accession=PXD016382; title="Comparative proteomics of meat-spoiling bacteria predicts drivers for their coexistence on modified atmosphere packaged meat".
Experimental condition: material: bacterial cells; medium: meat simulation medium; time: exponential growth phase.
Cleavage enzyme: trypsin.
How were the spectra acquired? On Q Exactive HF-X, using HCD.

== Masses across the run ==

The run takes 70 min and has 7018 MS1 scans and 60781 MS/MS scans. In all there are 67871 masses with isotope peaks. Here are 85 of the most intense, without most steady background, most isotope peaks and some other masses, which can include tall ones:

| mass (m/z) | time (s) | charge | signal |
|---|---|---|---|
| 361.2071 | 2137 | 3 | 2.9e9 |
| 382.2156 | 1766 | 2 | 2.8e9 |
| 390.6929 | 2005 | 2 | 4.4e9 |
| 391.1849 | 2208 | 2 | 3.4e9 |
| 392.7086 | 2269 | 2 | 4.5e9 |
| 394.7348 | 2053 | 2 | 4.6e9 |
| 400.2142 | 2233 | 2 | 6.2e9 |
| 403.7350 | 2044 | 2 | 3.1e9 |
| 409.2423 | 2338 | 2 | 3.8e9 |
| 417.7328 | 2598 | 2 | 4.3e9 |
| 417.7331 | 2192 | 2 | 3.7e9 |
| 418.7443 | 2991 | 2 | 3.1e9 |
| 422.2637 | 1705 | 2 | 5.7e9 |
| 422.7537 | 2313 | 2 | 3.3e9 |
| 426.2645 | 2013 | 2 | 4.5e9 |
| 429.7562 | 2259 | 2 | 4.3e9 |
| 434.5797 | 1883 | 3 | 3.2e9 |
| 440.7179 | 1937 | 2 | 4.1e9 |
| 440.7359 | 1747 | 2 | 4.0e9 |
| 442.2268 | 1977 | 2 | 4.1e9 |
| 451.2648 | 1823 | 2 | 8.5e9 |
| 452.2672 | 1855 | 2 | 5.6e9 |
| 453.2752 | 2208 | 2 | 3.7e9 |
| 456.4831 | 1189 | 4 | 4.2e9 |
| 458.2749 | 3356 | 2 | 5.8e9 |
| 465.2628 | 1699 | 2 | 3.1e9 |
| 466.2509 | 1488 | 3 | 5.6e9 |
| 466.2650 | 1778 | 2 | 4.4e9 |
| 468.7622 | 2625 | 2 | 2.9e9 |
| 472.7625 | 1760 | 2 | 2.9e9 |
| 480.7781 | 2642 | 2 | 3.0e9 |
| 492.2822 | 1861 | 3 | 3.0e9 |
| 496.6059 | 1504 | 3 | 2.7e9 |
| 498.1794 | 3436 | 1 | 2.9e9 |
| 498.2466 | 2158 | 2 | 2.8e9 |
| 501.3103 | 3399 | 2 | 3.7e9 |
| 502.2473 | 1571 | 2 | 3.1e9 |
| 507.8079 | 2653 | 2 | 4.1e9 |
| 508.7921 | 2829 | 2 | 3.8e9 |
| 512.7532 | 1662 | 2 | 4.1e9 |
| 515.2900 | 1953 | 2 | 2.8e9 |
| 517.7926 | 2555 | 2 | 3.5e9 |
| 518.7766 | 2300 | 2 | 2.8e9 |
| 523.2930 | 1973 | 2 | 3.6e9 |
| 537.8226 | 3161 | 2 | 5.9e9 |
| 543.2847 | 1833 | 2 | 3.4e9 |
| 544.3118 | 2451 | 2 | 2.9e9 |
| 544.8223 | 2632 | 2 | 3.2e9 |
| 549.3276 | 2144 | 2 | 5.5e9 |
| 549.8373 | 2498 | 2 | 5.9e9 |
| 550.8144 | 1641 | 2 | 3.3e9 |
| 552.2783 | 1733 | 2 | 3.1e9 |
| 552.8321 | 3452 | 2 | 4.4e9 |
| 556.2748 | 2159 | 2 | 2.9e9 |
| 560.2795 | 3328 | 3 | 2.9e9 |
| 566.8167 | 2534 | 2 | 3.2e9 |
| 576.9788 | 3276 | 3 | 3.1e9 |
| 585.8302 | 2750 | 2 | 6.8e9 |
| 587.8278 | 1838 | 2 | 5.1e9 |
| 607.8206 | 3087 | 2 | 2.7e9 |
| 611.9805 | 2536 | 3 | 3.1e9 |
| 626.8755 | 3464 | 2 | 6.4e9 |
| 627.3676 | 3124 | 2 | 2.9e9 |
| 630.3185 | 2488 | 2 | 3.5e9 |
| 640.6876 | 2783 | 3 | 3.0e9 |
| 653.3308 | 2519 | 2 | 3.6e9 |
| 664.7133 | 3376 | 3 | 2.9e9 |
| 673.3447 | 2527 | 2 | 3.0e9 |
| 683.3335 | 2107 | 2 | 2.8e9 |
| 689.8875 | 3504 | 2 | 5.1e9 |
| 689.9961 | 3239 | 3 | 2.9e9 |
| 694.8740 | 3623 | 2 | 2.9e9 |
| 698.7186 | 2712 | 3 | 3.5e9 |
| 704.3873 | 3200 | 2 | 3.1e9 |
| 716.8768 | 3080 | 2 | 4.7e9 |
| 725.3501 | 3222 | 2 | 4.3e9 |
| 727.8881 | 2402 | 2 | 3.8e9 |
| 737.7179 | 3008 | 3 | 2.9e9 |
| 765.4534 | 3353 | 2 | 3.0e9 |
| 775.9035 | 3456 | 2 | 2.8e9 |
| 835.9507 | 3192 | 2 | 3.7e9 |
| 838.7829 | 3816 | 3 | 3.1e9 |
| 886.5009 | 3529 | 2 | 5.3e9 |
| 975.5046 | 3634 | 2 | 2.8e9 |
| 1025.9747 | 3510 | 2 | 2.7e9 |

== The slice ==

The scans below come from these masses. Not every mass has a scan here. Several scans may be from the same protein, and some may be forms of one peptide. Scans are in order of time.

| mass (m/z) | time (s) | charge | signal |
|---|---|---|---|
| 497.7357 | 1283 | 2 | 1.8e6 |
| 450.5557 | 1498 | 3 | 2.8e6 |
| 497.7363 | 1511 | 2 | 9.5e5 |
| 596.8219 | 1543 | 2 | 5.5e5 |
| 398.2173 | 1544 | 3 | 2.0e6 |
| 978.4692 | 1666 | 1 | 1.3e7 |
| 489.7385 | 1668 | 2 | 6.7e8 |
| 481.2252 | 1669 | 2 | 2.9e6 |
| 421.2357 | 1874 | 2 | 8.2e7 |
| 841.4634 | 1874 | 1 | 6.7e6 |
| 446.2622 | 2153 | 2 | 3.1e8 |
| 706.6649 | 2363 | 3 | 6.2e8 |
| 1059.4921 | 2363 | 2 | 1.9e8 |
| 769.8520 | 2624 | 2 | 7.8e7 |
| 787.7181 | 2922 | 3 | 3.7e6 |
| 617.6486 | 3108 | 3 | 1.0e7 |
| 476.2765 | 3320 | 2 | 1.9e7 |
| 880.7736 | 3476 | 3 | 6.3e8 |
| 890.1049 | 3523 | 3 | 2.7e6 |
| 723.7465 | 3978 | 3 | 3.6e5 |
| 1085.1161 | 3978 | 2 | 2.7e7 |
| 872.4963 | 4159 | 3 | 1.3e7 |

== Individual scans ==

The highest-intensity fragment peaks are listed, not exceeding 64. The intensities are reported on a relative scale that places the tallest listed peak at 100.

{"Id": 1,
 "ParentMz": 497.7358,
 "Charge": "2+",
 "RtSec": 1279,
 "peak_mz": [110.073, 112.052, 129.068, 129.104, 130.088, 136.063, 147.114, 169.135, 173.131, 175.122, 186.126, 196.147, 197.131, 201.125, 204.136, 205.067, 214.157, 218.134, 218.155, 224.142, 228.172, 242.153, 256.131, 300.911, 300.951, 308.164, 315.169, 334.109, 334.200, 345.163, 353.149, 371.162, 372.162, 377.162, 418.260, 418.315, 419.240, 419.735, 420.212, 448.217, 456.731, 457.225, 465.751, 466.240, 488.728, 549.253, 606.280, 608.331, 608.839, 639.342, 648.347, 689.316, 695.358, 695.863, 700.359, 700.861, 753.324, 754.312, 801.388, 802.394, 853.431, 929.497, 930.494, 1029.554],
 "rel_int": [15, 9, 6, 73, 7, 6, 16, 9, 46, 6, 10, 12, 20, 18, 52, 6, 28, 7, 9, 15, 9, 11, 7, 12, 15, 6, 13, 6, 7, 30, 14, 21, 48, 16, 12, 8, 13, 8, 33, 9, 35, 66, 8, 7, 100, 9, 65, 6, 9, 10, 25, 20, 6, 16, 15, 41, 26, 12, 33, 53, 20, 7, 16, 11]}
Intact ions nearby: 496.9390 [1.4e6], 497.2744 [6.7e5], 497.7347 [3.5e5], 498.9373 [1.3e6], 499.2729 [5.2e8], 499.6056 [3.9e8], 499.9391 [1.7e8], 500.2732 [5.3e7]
Fragment assignments:
y1-H2O: 129.104
y1-NH3: 130.088
y1: 147.114
y2-H2O: 186.126
y2: 204.136
a2: 214.157
b2-H2O: 224.142
b2: 242.153
y3-H2O: 315.169
int. M(ox)GE: 334.109
y7-CH4SO^2: 345.163
b3-NH3: 372.162
y7^2: 377.162
y4: 420.212
p-H2O^2: 488.728
y5: 549.253
y6: 606.280
y7-CH4SO: 689.316
y7: 753.324
Peptide call: QLM(ox)GESEGK - very strong

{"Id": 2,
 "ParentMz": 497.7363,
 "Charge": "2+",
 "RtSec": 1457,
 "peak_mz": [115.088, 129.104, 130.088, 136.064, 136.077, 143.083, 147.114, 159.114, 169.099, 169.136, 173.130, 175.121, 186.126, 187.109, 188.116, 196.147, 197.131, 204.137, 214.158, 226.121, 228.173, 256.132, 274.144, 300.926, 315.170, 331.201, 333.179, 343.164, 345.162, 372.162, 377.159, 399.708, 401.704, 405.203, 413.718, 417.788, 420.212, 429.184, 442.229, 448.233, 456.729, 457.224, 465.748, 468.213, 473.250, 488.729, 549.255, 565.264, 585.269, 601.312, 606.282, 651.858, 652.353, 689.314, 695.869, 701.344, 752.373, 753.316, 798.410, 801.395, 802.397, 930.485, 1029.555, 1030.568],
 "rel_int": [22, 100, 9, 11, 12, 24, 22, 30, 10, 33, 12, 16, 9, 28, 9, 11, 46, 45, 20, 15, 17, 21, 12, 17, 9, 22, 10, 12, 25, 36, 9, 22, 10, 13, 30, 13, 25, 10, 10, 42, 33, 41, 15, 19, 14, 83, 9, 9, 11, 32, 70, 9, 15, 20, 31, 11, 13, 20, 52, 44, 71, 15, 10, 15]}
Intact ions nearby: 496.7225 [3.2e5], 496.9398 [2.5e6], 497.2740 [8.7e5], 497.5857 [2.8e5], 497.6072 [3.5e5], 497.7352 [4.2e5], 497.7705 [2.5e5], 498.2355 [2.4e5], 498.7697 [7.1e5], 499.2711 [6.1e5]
The same precursor as scan 1, but 3 min later. The peaks in common include scan 1's y1, y2, y4, y5, y6, y7 and y7^2.
Fragment assignments:
y1-H2O: 129.104
y1-NH3: 130.088
y1: 147.114
y2-H2O: 186.126
y2-NH3: 187.109
y2: 204.137
a2: 214.158
y3-H2O: 315.170
y3: 333.179
y7-CH4SO^2: 345.162
b3-NH3: 372.162
y7^2: 377.159
y4: 420.212
b4-NH3: 429.184
p-H2O^2: 488.729
y5: 549.255
y6: 606.282
y7-CH4SO: 689.314
y7: 753.316
y8-CH4SO: 802.397
Peptide call: QLM(ox)GESEGK - very strong

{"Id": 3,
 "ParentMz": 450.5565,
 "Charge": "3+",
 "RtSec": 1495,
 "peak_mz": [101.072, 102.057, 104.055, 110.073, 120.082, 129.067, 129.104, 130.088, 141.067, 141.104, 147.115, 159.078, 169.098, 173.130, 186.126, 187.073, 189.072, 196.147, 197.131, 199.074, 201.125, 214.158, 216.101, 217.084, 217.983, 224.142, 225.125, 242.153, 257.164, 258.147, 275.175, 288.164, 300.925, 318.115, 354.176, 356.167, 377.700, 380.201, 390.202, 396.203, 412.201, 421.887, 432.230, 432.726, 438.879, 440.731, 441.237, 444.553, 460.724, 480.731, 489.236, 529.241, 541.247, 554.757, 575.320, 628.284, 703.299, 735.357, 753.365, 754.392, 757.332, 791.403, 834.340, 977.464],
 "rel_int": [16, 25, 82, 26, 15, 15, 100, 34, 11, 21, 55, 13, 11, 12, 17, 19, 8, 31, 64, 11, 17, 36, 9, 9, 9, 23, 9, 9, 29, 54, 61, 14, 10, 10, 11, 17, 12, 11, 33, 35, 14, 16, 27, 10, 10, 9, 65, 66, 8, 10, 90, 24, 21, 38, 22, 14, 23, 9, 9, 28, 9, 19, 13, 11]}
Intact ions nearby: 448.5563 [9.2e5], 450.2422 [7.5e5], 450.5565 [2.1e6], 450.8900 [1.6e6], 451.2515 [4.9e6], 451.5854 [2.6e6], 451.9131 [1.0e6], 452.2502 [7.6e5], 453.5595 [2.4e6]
Against scan 1, the neutral mass is about 355.19 Da heavier. Recurring here: that scan's b2 and y1. Moved by the same mass, divided by the ion's charge: that scan's y7^2 to 554.757 (y10^2 here).
Fragment assignments:
a1: 101.072
imm. E: 102.057
imm. M: 104.055
y1-H2O: 129.104
y1-NH3: 130.088
y1: 147.115
int. GE-CO: 159.078
int. GK: 186.126
int. GE: 187.073
int. MG: 189.072
int. ES-H2O: 199.074
a2: 214.158
int. ES: 217.084
b2-H2O: 224.142
b2-NH3: 225.125
b2: 242.153
y2-H2O: 257.164
y2-NH3: 258.147
y2: 275.175
y5^2: 288.164
int. MGE: 318.115
b3-NH3: 356.167
y3: 390.202
y7^2: 396.203
p-H2O^3: 444.553
y8^2: 460.724
b9^2: 480.731
y9^2: 489.236
b10-H2O^2: 529.241
b5-H2O: 541.247
y10^2: 554.757
y5: 575.320
b6-H2O: 628.284
b7-H2O: 757.332
y7: 791.403
y9: 977.464
Peptide call: QLMGESEGKN(deam)QK - very strong

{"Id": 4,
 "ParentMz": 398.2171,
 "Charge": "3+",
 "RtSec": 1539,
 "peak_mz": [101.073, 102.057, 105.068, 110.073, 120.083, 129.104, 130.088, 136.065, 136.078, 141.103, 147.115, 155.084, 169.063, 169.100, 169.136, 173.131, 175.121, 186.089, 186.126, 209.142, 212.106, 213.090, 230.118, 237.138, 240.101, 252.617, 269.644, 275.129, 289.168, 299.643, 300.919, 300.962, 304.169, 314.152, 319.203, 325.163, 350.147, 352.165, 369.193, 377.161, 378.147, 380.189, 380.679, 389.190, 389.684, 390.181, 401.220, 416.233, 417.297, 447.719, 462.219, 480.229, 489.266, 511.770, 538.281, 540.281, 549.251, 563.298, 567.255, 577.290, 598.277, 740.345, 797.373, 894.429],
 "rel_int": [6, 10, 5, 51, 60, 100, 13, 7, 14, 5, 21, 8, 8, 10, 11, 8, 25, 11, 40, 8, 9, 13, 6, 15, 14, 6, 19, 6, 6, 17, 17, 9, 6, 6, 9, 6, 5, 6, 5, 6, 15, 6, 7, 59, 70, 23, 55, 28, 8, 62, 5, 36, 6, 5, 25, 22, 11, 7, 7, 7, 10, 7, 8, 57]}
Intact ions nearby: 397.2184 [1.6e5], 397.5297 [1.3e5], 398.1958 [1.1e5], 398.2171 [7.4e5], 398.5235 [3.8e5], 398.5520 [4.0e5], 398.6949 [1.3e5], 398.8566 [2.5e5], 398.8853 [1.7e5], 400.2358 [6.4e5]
Fragment assignments:
imm. E: 102.057
y1-H2O: 129.104
y1-NH3: 130.088
imm. Y: 136.078
b3-H2O^2: 141.103
y1: 147.115
y3: 319.203
y7-H2O^2: 390.181
y8^2: 447.719
y9^2: 511.770
y10^2: 540.281
y5: 577.290
y6: 740.345
y7: 797.373
y8: 894.429
Peptide call: LGKPGYEEATK - very strong

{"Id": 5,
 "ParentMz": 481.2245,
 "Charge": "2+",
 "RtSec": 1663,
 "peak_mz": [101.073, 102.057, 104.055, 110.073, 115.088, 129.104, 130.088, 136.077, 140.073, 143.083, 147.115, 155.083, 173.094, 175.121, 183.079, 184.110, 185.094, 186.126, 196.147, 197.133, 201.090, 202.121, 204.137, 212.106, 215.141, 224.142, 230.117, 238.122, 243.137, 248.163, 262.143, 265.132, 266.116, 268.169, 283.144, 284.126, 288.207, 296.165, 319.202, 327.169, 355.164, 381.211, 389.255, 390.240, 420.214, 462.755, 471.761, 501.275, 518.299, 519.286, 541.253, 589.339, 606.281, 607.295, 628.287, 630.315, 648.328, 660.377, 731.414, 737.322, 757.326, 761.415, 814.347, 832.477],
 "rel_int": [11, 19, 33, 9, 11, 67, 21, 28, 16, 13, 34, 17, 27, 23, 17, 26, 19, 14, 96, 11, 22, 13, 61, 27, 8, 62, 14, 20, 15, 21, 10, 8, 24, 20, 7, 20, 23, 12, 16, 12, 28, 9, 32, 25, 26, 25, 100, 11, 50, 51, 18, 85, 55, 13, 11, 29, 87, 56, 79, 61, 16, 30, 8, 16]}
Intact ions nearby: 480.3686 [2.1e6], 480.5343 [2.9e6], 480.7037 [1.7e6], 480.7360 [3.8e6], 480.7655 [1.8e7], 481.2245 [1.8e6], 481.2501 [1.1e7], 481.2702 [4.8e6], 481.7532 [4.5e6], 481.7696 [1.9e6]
Compared with scan 1, the neutral mass is about 33.02 Da lighter. Shared peaks include that scan's y1, y2, y4 and y6.
Fragment assignments:
imm. Q: 101.073
imm. E: 102.057
imm. M: 104.055
y1-H2O: 129.104
y1-NH3: 130.088
y1: 147.115
y2-H2O: 186.126
a2: 197.133
y2: 204.137
y4: 420.214
y6: 606.281
y7: 737.322
Peptide call: (pyro)-QLMGESEGK - very strong
Apparently also in the isolation window: QTAAAETLR, 2+, precursor 480.77. Ions: y1 175.121, b2 230.117, y2 288.207, y3 389.255, y4 518.299, y5 589.339, y6 660.377, y7 731.414

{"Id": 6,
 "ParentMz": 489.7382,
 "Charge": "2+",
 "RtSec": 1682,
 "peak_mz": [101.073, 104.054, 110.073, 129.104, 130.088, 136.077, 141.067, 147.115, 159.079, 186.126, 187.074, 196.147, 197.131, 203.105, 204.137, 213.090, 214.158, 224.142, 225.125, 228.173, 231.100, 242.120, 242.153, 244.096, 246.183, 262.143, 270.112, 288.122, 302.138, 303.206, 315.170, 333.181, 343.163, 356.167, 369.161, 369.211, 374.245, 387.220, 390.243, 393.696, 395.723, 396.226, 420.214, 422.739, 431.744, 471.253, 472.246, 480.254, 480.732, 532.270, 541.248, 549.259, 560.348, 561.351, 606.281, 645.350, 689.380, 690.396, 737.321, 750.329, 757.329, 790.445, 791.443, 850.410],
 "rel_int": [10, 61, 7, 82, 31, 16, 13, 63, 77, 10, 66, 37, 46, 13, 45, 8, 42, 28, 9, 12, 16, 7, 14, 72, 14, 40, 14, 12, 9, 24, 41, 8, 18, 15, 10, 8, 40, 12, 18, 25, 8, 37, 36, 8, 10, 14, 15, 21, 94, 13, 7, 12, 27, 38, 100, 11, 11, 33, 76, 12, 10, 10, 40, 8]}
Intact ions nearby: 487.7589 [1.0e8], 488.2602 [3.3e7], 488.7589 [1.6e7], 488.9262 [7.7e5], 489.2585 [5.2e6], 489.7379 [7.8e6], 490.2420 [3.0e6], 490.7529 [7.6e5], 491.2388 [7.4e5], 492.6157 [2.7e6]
Against scan 1, this peptide measures about 16.00 Da lighter. Recurring here: scan 1's b2, y1, y2, y4, y5 and y6. Shifted by that mass: that scan's y7 to 737.321.
Fragment assignments:
a1: 101.073
imm. M: 104.054
y1-H2O: 129.104
y1-NH3: 130.088
y1: 147.115
int. GE-CO: 159.079
y2-H2O: 186.126
int. GE: 187.074
y2: 204.137
a2: 214.158
b2-H2O: 224.142
b2-NH3: 225.125
b2: 242.153
y3-H2O: 315.170
y3: 333.181
b3-NH3: 356.167
y4: 420.214
p-H2O^2: 480.732
b5-H2O: 541.248
y5: 549.259
y6: 606.281
y7: 737.321
b7-H2O: 757.329
y8: 850.410
Peptide call: QLMGESEGK - very strong

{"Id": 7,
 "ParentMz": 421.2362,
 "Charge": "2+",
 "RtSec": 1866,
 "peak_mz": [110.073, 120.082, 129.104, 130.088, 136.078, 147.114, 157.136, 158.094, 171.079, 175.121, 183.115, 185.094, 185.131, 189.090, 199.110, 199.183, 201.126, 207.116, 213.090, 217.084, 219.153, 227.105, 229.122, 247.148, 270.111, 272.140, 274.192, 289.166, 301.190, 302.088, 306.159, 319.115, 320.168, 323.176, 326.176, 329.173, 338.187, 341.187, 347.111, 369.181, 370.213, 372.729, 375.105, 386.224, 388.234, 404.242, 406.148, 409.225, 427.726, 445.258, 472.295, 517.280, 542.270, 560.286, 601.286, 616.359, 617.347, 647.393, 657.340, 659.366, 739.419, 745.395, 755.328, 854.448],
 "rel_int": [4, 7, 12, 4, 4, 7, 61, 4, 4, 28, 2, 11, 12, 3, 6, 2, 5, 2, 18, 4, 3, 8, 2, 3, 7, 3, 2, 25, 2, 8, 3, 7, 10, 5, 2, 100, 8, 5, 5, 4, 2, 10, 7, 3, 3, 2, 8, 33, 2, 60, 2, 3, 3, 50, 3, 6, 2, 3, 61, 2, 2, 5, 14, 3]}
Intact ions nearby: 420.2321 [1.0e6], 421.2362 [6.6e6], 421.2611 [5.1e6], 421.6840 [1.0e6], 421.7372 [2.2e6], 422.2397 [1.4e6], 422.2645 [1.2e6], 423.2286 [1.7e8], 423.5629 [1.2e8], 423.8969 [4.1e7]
Fragment assignments:
a2: 157.136
y1-NH3: 158.094
y1: 175.121
int. PD-CO: 185.094
b2: 185.131
int. PD: 213.090
int. PDG: 270.111
y3-NH3: 272.140
y3: 289.166
y7-H2O^2: 320.168
int. IPD: 326.176
y7^2: 329.173
int. PDGV: 369.181
y4: 388.234
y5: 445.258
y6-H2O: 542.270
y6: 560.286
y7: 657.340
Peptide call: AIPDGVGGR - very strong

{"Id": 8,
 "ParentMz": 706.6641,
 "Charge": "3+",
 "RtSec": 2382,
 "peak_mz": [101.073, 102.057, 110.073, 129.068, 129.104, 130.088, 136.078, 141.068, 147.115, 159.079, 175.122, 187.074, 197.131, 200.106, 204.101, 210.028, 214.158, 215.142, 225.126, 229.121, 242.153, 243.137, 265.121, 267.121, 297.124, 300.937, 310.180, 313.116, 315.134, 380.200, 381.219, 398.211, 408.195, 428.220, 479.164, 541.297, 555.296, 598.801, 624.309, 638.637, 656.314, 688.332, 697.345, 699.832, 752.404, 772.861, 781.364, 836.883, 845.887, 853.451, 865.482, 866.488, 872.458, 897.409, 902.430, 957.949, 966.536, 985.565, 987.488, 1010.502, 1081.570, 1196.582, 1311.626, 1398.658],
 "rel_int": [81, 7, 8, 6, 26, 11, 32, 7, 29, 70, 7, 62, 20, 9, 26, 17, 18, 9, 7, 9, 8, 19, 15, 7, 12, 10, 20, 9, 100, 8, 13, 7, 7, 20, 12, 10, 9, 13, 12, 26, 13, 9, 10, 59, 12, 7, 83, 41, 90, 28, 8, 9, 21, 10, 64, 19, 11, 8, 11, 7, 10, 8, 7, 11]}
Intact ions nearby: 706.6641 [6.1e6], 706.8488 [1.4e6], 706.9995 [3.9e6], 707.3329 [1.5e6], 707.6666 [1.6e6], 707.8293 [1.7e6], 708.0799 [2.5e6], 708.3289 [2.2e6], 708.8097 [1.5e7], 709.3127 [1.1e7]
Fragment assignments:
imm. Q: 101.073
imm. E: 102.057
y1-H2O: 129.104
y1-NH3: 130.088
imm. Y: 136.078
y1: 147.115
a2: 159.079
b2: 187.074
int. IT-H2O: 197.131
int. AQ: 200.106
int. QI-CO: 214.158
int. IT: 215.142
int. IE-H2O: 225.126
int. DI: 229.121
int. QI: 242.153
int. IE: 243.137
b3-H2O: 297.124
y2: 310.180
b3: 315.134
y3: 381.219
b4: 428.220
y10^2: 598.801
y5: 624.309
y11^2: 656.314
y12^2: 699.832
y6: 752.404
y13^2: 781.364
y14-H2O^2: 836.883
y14^2: 845.887
y7: 853.451
y15^2: 902.430
y16-NH3^2: 957.949
y8: 966.536
y9: 1081.570
y11: 1311.626
y12: 1398.658
Peptide call: DAQIEYSDDDITKNEAYK - very strong

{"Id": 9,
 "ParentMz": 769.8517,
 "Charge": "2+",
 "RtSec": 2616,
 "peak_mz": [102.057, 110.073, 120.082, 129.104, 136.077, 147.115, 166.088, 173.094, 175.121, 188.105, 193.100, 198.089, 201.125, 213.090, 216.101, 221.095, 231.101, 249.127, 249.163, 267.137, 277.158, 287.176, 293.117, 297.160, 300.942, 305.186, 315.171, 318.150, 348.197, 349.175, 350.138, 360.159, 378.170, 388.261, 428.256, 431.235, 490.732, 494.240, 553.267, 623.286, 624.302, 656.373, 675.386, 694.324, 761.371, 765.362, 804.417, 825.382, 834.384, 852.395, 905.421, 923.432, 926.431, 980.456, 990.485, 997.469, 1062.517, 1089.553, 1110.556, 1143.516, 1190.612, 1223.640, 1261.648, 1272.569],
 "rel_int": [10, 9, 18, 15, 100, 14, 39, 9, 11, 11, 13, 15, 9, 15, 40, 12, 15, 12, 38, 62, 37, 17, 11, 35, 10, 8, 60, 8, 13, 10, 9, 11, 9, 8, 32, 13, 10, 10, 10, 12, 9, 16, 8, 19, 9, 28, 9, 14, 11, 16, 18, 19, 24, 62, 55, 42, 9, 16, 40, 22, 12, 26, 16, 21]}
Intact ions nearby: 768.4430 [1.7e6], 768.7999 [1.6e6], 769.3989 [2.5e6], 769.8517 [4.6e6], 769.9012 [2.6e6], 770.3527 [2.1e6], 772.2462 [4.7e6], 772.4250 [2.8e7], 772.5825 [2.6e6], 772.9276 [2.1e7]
Fragment assignments:
imm. E: 102.057
imm. H: 110.073
imm. F: 120.082
imm. Y: 136.077
y1: 166.088
int. SAG-H2O: 198.089
int. SAG: 216.101
y2-H2O: 249.127
y2: 267.137
int. GYE: 350.138
y3-H2O: 378.170
b11^2: 490.732
b5: 494.240
b6: 623.286
b7: 694.324
b8: 765.362
b9-H2O: 834.384
b9: 852.395
b10-H2O: 905.421
b10: 923.432
b11: 980.456
b12: 1143.516
b13: 1272.569
Peptide call: GALHDEAASAGYETF - very strong

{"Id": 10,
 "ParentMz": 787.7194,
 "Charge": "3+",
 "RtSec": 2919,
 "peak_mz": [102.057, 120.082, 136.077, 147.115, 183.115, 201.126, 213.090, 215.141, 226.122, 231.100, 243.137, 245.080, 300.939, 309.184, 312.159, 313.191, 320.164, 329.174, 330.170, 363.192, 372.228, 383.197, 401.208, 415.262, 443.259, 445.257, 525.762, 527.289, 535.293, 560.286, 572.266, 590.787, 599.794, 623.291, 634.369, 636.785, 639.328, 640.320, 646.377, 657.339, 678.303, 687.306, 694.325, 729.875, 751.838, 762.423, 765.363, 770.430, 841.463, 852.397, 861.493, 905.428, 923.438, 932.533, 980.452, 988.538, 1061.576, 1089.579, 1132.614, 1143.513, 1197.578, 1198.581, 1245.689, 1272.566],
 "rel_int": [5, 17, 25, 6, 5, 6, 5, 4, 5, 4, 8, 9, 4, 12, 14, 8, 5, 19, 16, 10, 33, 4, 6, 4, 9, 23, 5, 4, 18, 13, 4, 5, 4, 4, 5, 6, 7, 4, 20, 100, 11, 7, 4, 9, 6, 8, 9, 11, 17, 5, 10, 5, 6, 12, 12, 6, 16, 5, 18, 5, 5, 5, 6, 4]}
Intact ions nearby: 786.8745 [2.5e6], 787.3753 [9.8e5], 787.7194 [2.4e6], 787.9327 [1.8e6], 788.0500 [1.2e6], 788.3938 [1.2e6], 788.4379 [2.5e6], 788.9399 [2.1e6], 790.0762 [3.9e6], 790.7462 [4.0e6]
Against scan 9, this peptide measures about 822.45 Da heavier. The peaks in common include scan 9's b6, b7, b8, b9, b10, b11, b12 and b13. Shifted by that mass: scan 9's y1 to 988.538 (y10 here), y2 to 1089.579 (y11 here).
Fragment assignments:
imm. E: 102.057
imm. F: 120.082
imm. Y: 136.077
int. PD: 213.090
int. ET: 231.100
int. DE: 245.080
y7-H2O^2: 320.164
y7^2: 329.174
int. IPDG: 383.197
y5: 445.257
y6: 560.286
b12^2: 572.266
b6: 623.291
b13^2: 636.785
y7-H2O: 639.328
y7-NH3: 640.320
y7: 657.339
b14-H2O^2: 678.303
b14^2: 687.306
b7: 694.325
b15-H2O^2: 751.838
b8: 765.363
y8: 770.430
y9: 841.463
b9: 852.397
b10-H2O: 905.428
b10: 923.438
b11: 980.452
y10: 988.538
y11: 1089.579
b12: 1143.513
b13: 1272.566
Peptide call: GALHDEAASAGYETFAIPDGVGGR - very strong
Apparently also in the isolation window: LSELAEAVQVYPQK, 2+, precursor 787.94. Ions: y1 147.115, b2 201.126, b3 330.170, y3 372.228, b4 443.259, y4 535.293, y5 634.369, y6 762.423, y7 861.493, y8 932.533, y9 1061.576, y10 1132.614

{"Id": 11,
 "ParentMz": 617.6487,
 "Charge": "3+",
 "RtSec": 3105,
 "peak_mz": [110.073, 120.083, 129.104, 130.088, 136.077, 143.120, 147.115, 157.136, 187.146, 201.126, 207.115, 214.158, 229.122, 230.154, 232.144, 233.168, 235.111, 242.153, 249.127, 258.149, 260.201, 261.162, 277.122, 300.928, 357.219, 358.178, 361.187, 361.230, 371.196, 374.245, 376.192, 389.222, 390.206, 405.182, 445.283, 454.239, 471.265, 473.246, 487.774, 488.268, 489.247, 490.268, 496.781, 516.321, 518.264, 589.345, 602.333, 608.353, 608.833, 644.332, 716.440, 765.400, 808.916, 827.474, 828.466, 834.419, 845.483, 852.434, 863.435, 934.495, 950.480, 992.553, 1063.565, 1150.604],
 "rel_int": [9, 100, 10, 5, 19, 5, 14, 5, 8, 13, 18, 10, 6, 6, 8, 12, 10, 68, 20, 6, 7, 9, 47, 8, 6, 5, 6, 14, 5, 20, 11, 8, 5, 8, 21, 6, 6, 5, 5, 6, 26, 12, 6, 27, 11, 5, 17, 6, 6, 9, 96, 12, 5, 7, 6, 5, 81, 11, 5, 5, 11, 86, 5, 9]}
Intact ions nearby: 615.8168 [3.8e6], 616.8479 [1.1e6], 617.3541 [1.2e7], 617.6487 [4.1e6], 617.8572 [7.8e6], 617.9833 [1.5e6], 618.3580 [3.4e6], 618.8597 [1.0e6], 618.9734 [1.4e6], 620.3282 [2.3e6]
Fragment assignments:
imm. H: 110.073
imm. F: 120.083
imm. Y: 136.077
a2: 207.115
y2: 232.144
b2: 235.111
int. SLG: 258.149
y3: 361.187
int. IQE: 371.196
y4: 489.247
y5: 602.333
y11^2: 644.332
y6: 765.400
y14^2: 808.916
y15^2: 852.434
y8: 950.480
y9: 1063.565
y10: 1150.604
Peptide call: FSTDLHSLGQYIQEGR - very strong

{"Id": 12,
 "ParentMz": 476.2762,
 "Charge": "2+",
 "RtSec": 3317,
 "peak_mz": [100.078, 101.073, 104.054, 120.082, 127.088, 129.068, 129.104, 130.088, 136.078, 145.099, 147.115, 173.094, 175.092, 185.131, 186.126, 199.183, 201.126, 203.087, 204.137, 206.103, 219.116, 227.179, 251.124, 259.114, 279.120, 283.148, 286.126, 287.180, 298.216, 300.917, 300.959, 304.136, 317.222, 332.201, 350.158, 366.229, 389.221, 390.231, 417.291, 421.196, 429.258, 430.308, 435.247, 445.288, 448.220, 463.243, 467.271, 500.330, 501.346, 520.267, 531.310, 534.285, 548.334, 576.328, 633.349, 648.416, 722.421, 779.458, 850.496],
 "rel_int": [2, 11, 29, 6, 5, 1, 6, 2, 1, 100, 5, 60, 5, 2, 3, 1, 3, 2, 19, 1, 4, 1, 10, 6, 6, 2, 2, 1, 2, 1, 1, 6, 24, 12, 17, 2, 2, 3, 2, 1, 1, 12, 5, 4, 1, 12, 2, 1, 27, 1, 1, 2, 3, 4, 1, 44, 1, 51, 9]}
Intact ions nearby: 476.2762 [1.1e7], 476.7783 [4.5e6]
Fragment assignments:
imm. M: 104.054
imm. F: 120.082
y1-H2O: 129.104
y1-NH3: 130.088
a2: 145.099
y1: 147.115
b2: 173.094
int. AM-CO: 175.092
int. AL: 185.131
y2-H2O: 186.126
int. LL-CO: 199.183
int. AM: 203.087
y2: 204.137
int. FA: 219.116
int. LL: 227.179
int. MF-CO: 251.124
int. MF: 279.120
b3-H2O: 286.126
int. ALL: 298.216
b3: 304.136
y3: 317.222
int. FAL: 332.201
int. AMF: 350.158
y7^2: 390.231
int. AMFA: 421.196
y4: 430.308
int. FALL: 445.288
int. MFAL: 463.243
p-H2O^2: 467.271
y5: 501.346
y6: 648.416
y7: 779.458
y8: 850.496
Peptide call: TAMFALLGK - very strong

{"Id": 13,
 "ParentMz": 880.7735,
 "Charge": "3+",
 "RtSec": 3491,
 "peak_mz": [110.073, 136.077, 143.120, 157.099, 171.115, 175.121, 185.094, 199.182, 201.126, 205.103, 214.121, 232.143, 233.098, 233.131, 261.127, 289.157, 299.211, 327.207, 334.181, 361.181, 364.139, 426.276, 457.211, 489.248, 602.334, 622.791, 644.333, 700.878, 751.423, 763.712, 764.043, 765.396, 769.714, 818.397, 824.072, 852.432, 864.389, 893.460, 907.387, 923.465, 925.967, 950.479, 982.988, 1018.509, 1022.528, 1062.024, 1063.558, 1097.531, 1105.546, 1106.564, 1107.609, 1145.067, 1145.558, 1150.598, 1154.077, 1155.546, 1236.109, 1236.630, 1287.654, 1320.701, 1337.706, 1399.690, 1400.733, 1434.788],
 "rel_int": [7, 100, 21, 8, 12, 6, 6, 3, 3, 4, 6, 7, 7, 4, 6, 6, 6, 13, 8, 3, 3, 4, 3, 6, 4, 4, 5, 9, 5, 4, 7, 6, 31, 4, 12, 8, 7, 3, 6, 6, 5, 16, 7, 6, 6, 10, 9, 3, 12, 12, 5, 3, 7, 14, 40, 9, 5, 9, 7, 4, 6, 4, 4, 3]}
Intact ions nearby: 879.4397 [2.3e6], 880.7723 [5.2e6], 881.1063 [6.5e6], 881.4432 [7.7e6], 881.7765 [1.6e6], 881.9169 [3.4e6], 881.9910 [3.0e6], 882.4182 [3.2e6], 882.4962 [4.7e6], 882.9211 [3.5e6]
Relative to scan 11, the neutral mass is about 789.37 Da heavier. The peaks in common include scan 11's y4, y5, y6, y8, y9, y10, y11^2 and y15^2.
Fragment assignments:
imm. H: 110.073
imm. Y: 136.077
a2: 143.120
int. PS-CO: 157.099
b2: 171.115
y1: 175.121
int. PS: 185.094
int. SL: 201.126
y2: 232.143
int. YP-CO: 233.131
int. YP: 261.127
b3: 334.181
int. PSSAN: 457.211
y4: 489.248
y5: 602.334
y11^2: 644.333
y12^2: 700.878
y6: 765.396
y21^3: 769.714
y22^3: 824.072
y15^2: 852.432
y7: 893.460
y16^2: 925.967
y8: 950.479
y17^2: 982.988
y18^2: 1018.509
y19^2: 1062.024
y9: 1063.558
y20^2: 1105.546
y21-H2O^2: 1145.067
y21-NH3^2: 1145.558
y10: 1150.598
y21^2: 1154.077
y11: 1287.654
y12: 1400.733
Peptide call: GIYPSSANFSTDLHSLGQYIQEGR - very strong

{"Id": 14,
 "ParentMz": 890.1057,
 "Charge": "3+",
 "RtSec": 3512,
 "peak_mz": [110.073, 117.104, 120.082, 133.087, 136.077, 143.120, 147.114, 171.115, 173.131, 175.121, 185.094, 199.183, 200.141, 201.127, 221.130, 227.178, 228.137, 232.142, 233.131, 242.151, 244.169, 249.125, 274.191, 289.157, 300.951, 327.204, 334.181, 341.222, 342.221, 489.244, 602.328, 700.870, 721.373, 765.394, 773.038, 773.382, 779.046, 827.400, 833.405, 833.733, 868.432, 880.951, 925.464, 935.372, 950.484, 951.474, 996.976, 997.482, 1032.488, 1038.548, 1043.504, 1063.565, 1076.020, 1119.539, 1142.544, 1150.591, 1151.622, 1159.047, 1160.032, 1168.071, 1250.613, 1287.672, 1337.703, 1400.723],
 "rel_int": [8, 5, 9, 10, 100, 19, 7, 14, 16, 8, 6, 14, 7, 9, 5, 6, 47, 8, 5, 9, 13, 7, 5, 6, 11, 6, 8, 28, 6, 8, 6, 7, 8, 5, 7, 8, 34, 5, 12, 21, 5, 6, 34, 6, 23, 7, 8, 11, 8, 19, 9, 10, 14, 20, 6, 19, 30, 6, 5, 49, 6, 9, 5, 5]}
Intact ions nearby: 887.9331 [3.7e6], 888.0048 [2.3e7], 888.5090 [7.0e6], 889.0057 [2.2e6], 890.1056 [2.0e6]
Relative to scan 13, the neutral mass is about 28.00 Da heavier. Recurring here: that scan's y5, y6, y8, y9, y10, y11, y12 and y12^2. Moved by the same mass, divided by the ion's charge: that scan's y17^2 to 996.976, y18^2 to 1032.488, y19^2 to 1076.020, y20^2 to 1119.539, y21^2 to 1168.071.
Fragment assignments:
imm. H: 110.073
imm. F: 120.082
imm. Y: 136.077
a2: 143.120
b2: 171.115
int. SL-CO: 173.131
y1: 175.121
int. PS: 185.094
int. SL: 201.127
y2: 232.142
int. IQ: 242.151
b3: 334.181
y4: 489.244
y5: 602.328
y12^2: 700.870
y6: 765.394
y21^3: 779.046
y8: 950.484
y17^2: 996.976
y17^2 isotope: 997.482
y18^2: 1032.488
y9: 1063.565
y19^2: 1076.020
y20^2: 1119.539
y10: 1150.591
y21-H2O^2: 1159.047
y21^2: 1168.071
y11: 1287.672
y12: 1400.723
Peptide call: GIYPSSANFS(fo)TDLHSLGQYIQEGR - weak; GIYPSSANFST(fo)DLHSLGQYIQEGR - very weak

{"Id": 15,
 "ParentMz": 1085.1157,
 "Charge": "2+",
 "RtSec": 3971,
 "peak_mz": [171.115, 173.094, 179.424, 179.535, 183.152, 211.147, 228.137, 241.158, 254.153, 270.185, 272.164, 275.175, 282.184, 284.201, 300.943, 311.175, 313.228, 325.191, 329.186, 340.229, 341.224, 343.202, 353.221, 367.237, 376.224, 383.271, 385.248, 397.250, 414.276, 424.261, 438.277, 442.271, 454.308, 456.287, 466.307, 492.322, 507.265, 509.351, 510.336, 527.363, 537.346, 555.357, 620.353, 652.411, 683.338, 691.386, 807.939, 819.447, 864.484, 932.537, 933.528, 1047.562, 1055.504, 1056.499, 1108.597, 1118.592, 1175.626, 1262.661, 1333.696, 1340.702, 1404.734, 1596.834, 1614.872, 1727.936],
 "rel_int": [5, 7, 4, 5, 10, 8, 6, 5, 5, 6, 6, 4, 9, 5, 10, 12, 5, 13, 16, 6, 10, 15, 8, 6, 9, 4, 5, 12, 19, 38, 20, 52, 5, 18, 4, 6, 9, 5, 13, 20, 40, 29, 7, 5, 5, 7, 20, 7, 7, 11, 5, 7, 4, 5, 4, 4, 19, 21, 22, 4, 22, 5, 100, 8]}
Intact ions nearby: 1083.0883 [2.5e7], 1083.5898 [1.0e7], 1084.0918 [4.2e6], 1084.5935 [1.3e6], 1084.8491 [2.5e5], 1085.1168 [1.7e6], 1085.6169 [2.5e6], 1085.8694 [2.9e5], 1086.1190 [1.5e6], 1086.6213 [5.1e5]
Fragment assignments:
int. AV: 171.115
b2: 173.094
int. LP-CO: 183.152
int. LP: 211.147
int. AVG: 228.137
b3-H2O: 254.153
int. VGL: 270.185
b3: 272.164
y3: 275.175
int. PIA: 282.184
int. GLL: 284.201
b4-H2O: 311.175
b4: 329.186
int. AVGL: 341.224
int. IAAS: 343.202
int. PIAA: 353.221
y4: 376.224
int. VGLL: 383.271
a5: 414.276
b5-H2O: 424.261
b5: 442.271
y5: 507.265
a6: 527.363
b6-H2O: 537.346
b6: 555.357
y6: 620.353
b7: 652.411
y7: 691.386
y17^2: 807.939
y8: 819.447
y18^2: 864.484
y9: 932.537
y10: 1047.562
y11: 1118.592
y12: 1175.626
y13: 1262.661
y14: 1333.696
y15: 1404.734
y17: 1614.872
Peptide call: TAVGLLPIAASGADIQALMTGAK - very strong

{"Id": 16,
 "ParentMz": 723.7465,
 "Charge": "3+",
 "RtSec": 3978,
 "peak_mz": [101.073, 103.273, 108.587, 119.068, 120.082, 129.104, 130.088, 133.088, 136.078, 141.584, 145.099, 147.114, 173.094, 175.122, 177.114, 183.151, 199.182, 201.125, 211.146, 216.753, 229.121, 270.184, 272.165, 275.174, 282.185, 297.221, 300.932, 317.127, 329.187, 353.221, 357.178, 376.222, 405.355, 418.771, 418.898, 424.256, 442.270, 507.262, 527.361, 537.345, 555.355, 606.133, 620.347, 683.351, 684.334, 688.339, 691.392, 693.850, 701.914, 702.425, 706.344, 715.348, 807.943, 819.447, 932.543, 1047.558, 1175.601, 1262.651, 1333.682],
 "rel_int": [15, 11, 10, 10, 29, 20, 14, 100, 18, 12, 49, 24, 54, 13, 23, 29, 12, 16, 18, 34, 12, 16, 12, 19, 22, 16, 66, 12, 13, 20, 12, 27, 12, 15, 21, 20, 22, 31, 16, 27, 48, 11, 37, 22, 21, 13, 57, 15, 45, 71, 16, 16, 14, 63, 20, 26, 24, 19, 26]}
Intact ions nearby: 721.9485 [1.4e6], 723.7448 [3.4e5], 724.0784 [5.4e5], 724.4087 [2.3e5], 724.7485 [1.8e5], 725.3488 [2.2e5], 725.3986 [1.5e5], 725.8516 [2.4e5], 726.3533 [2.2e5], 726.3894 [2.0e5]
Same neutral mass as scan 15, in a different charge state and at about the same time. Recurring here: scan 15's y6, y7, y8, y9, y10, y13, y14 and y17^2.
Fragment assignments:
imm. Q: 101.073
y1-H2O: 129.104
y1-NH3: 130.088
a2: 145.099
y1: 147.114
b2: 173.094
int. LP-CO: 183.151
y2-NH3: 201.125
int. LP: 211.146
int. DI: 229.121
int. VGL: 270.184
b3: 272.165
y3: 275.174
int. PIA: 282.185
b4: 329.187
int. PIAA: 353.221
int. DIQ: 357.178
y4: 376.222
b5-H2O: 424.256
b5: 442.270
y5: 507.262
a6: 527.361
b6-H2O: 537.345
b6: 555.355
y6: 620.347
y7: 691.392
y17^2: 807.943
y8: 819.447
y9: 932.543
y10: 1047.558
y13: 1262.651
y14: 1333.682
Peptide call: TAVGLLPIAASGADIQALMTGAK - very strong

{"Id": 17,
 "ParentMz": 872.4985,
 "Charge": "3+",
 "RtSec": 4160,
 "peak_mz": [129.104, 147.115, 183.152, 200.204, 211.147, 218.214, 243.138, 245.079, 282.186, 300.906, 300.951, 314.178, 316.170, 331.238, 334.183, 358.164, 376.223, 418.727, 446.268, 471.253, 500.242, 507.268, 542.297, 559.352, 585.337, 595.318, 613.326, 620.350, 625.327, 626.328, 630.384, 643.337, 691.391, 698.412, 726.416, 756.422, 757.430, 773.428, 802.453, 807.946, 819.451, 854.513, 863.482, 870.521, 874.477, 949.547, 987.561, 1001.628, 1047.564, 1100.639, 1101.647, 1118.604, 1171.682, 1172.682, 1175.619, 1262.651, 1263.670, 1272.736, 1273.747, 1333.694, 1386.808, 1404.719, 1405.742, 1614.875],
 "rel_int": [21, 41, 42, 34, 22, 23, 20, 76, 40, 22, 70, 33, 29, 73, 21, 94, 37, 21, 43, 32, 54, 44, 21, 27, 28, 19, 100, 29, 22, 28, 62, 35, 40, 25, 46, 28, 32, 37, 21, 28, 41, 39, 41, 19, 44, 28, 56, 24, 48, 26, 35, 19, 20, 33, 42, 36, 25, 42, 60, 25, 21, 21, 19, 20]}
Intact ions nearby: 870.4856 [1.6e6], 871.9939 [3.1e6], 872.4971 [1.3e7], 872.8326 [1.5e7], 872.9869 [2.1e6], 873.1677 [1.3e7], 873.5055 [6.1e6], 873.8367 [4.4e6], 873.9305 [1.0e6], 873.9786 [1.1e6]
Compared with scan 16, this peptide measures about 446.26 Da heavier. Shared peaks include scan 16's y5, y6, y7, y8, y10, y13, y14 and y17^2. Moved by the same mass: that scan's b6 to 1001.628 (b10 here).
Fragment assignments:
y1-H2O: 129.104
y1: 147.115
int. PIA: 282.186
b3-H2O: 316.170
b3: 334.183
y4: 376.223
y5: 507.268
y6: 620.350
y7: 691.391
b8-H2O: 757.430
y17^2: 807.946
y8: 819.451
b9-H2O: 870.521
y20^2: 949.547
b10: 1001.628
y10: 1047.564
y11: 1118.604
y12: 1175.619
y13: 1262.651
y14: 1333.694
y15: 1404.719
y17: 1614.875
Peptide call: FSVLTAVGLLPIAASGADIQALMTGAK - very strong
Apparently also in the isolation window: NELITALLTAEQALNK, 2+, precursor 871.50. Ions: y7 773.428, y8 874.477, y9 987.561, y10 1100.639, y11 1171.682, y12 1272.736

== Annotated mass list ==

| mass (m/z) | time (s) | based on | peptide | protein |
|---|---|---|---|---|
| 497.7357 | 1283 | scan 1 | QLM(ox)GESEGK | pgi |
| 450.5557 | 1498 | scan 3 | QLMGESEGKN(deam)QK | pgi |
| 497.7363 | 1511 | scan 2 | QLM(ox)GESEGK | pgi |
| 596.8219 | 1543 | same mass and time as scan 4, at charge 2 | LGKPGYEEATK | pgi |
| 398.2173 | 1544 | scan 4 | LGKPGYEEATK | pgi |
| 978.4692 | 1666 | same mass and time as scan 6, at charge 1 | QLMGESEGK | pgi |
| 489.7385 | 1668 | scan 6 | QLMGESEGK | pgi |
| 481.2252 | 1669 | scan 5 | (pyro)-QLMGESEGK | pgi |
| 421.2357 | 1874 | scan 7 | AIPDGVGGR | pgi |
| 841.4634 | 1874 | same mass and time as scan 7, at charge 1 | AIPDGVGGR | pgi |
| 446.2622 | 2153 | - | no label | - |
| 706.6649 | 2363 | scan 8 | DAQIEYSDDDITKNEAYK | pgi |
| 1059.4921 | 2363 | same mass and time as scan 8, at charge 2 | DAQIEYSDDDITKNEAYK | pgi |
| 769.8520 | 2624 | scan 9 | GALHDEAASAGYETF | pgi |
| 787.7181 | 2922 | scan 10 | GALHDEAASAGYETFAIPDGVGGR | pgi |
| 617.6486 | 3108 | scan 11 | FSTDLHSLGQYIQEGR | pgi |
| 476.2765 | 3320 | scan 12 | TAMFALLGK | pgi |
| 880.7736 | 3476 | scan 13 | GIYPSSANFSTDLHSLGQYIQEGR | pgi |
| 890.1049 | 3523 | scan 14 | GIYPSSANFS(fo)TDLHSLGQYIQEGR (uncertain) | pgi, if the peptide is right |
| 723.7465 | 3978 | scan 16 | TAVGLLPIAASGADIQALMTGAK | pgi |
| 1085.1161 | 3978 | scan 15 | TAVGLLPIAASGADIQALMTGAK | pgi |
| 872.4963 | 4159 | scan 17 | FSVLTAVGLLPIAASGADIQALMTGAK | pgi |

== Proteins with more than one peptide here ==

- Scans 1, 2, 3, 4, 5, 6, 7, 8, 9, 10, 11, 12, 13, 15, 16 and 17: 12 peptides of Glucose-6-phosphate isomerase (pgi, A0AB35FY63). These scans cover residues 184-252, 286-321 and 426-442 of its 450 residues. Scan 14 may belong here too.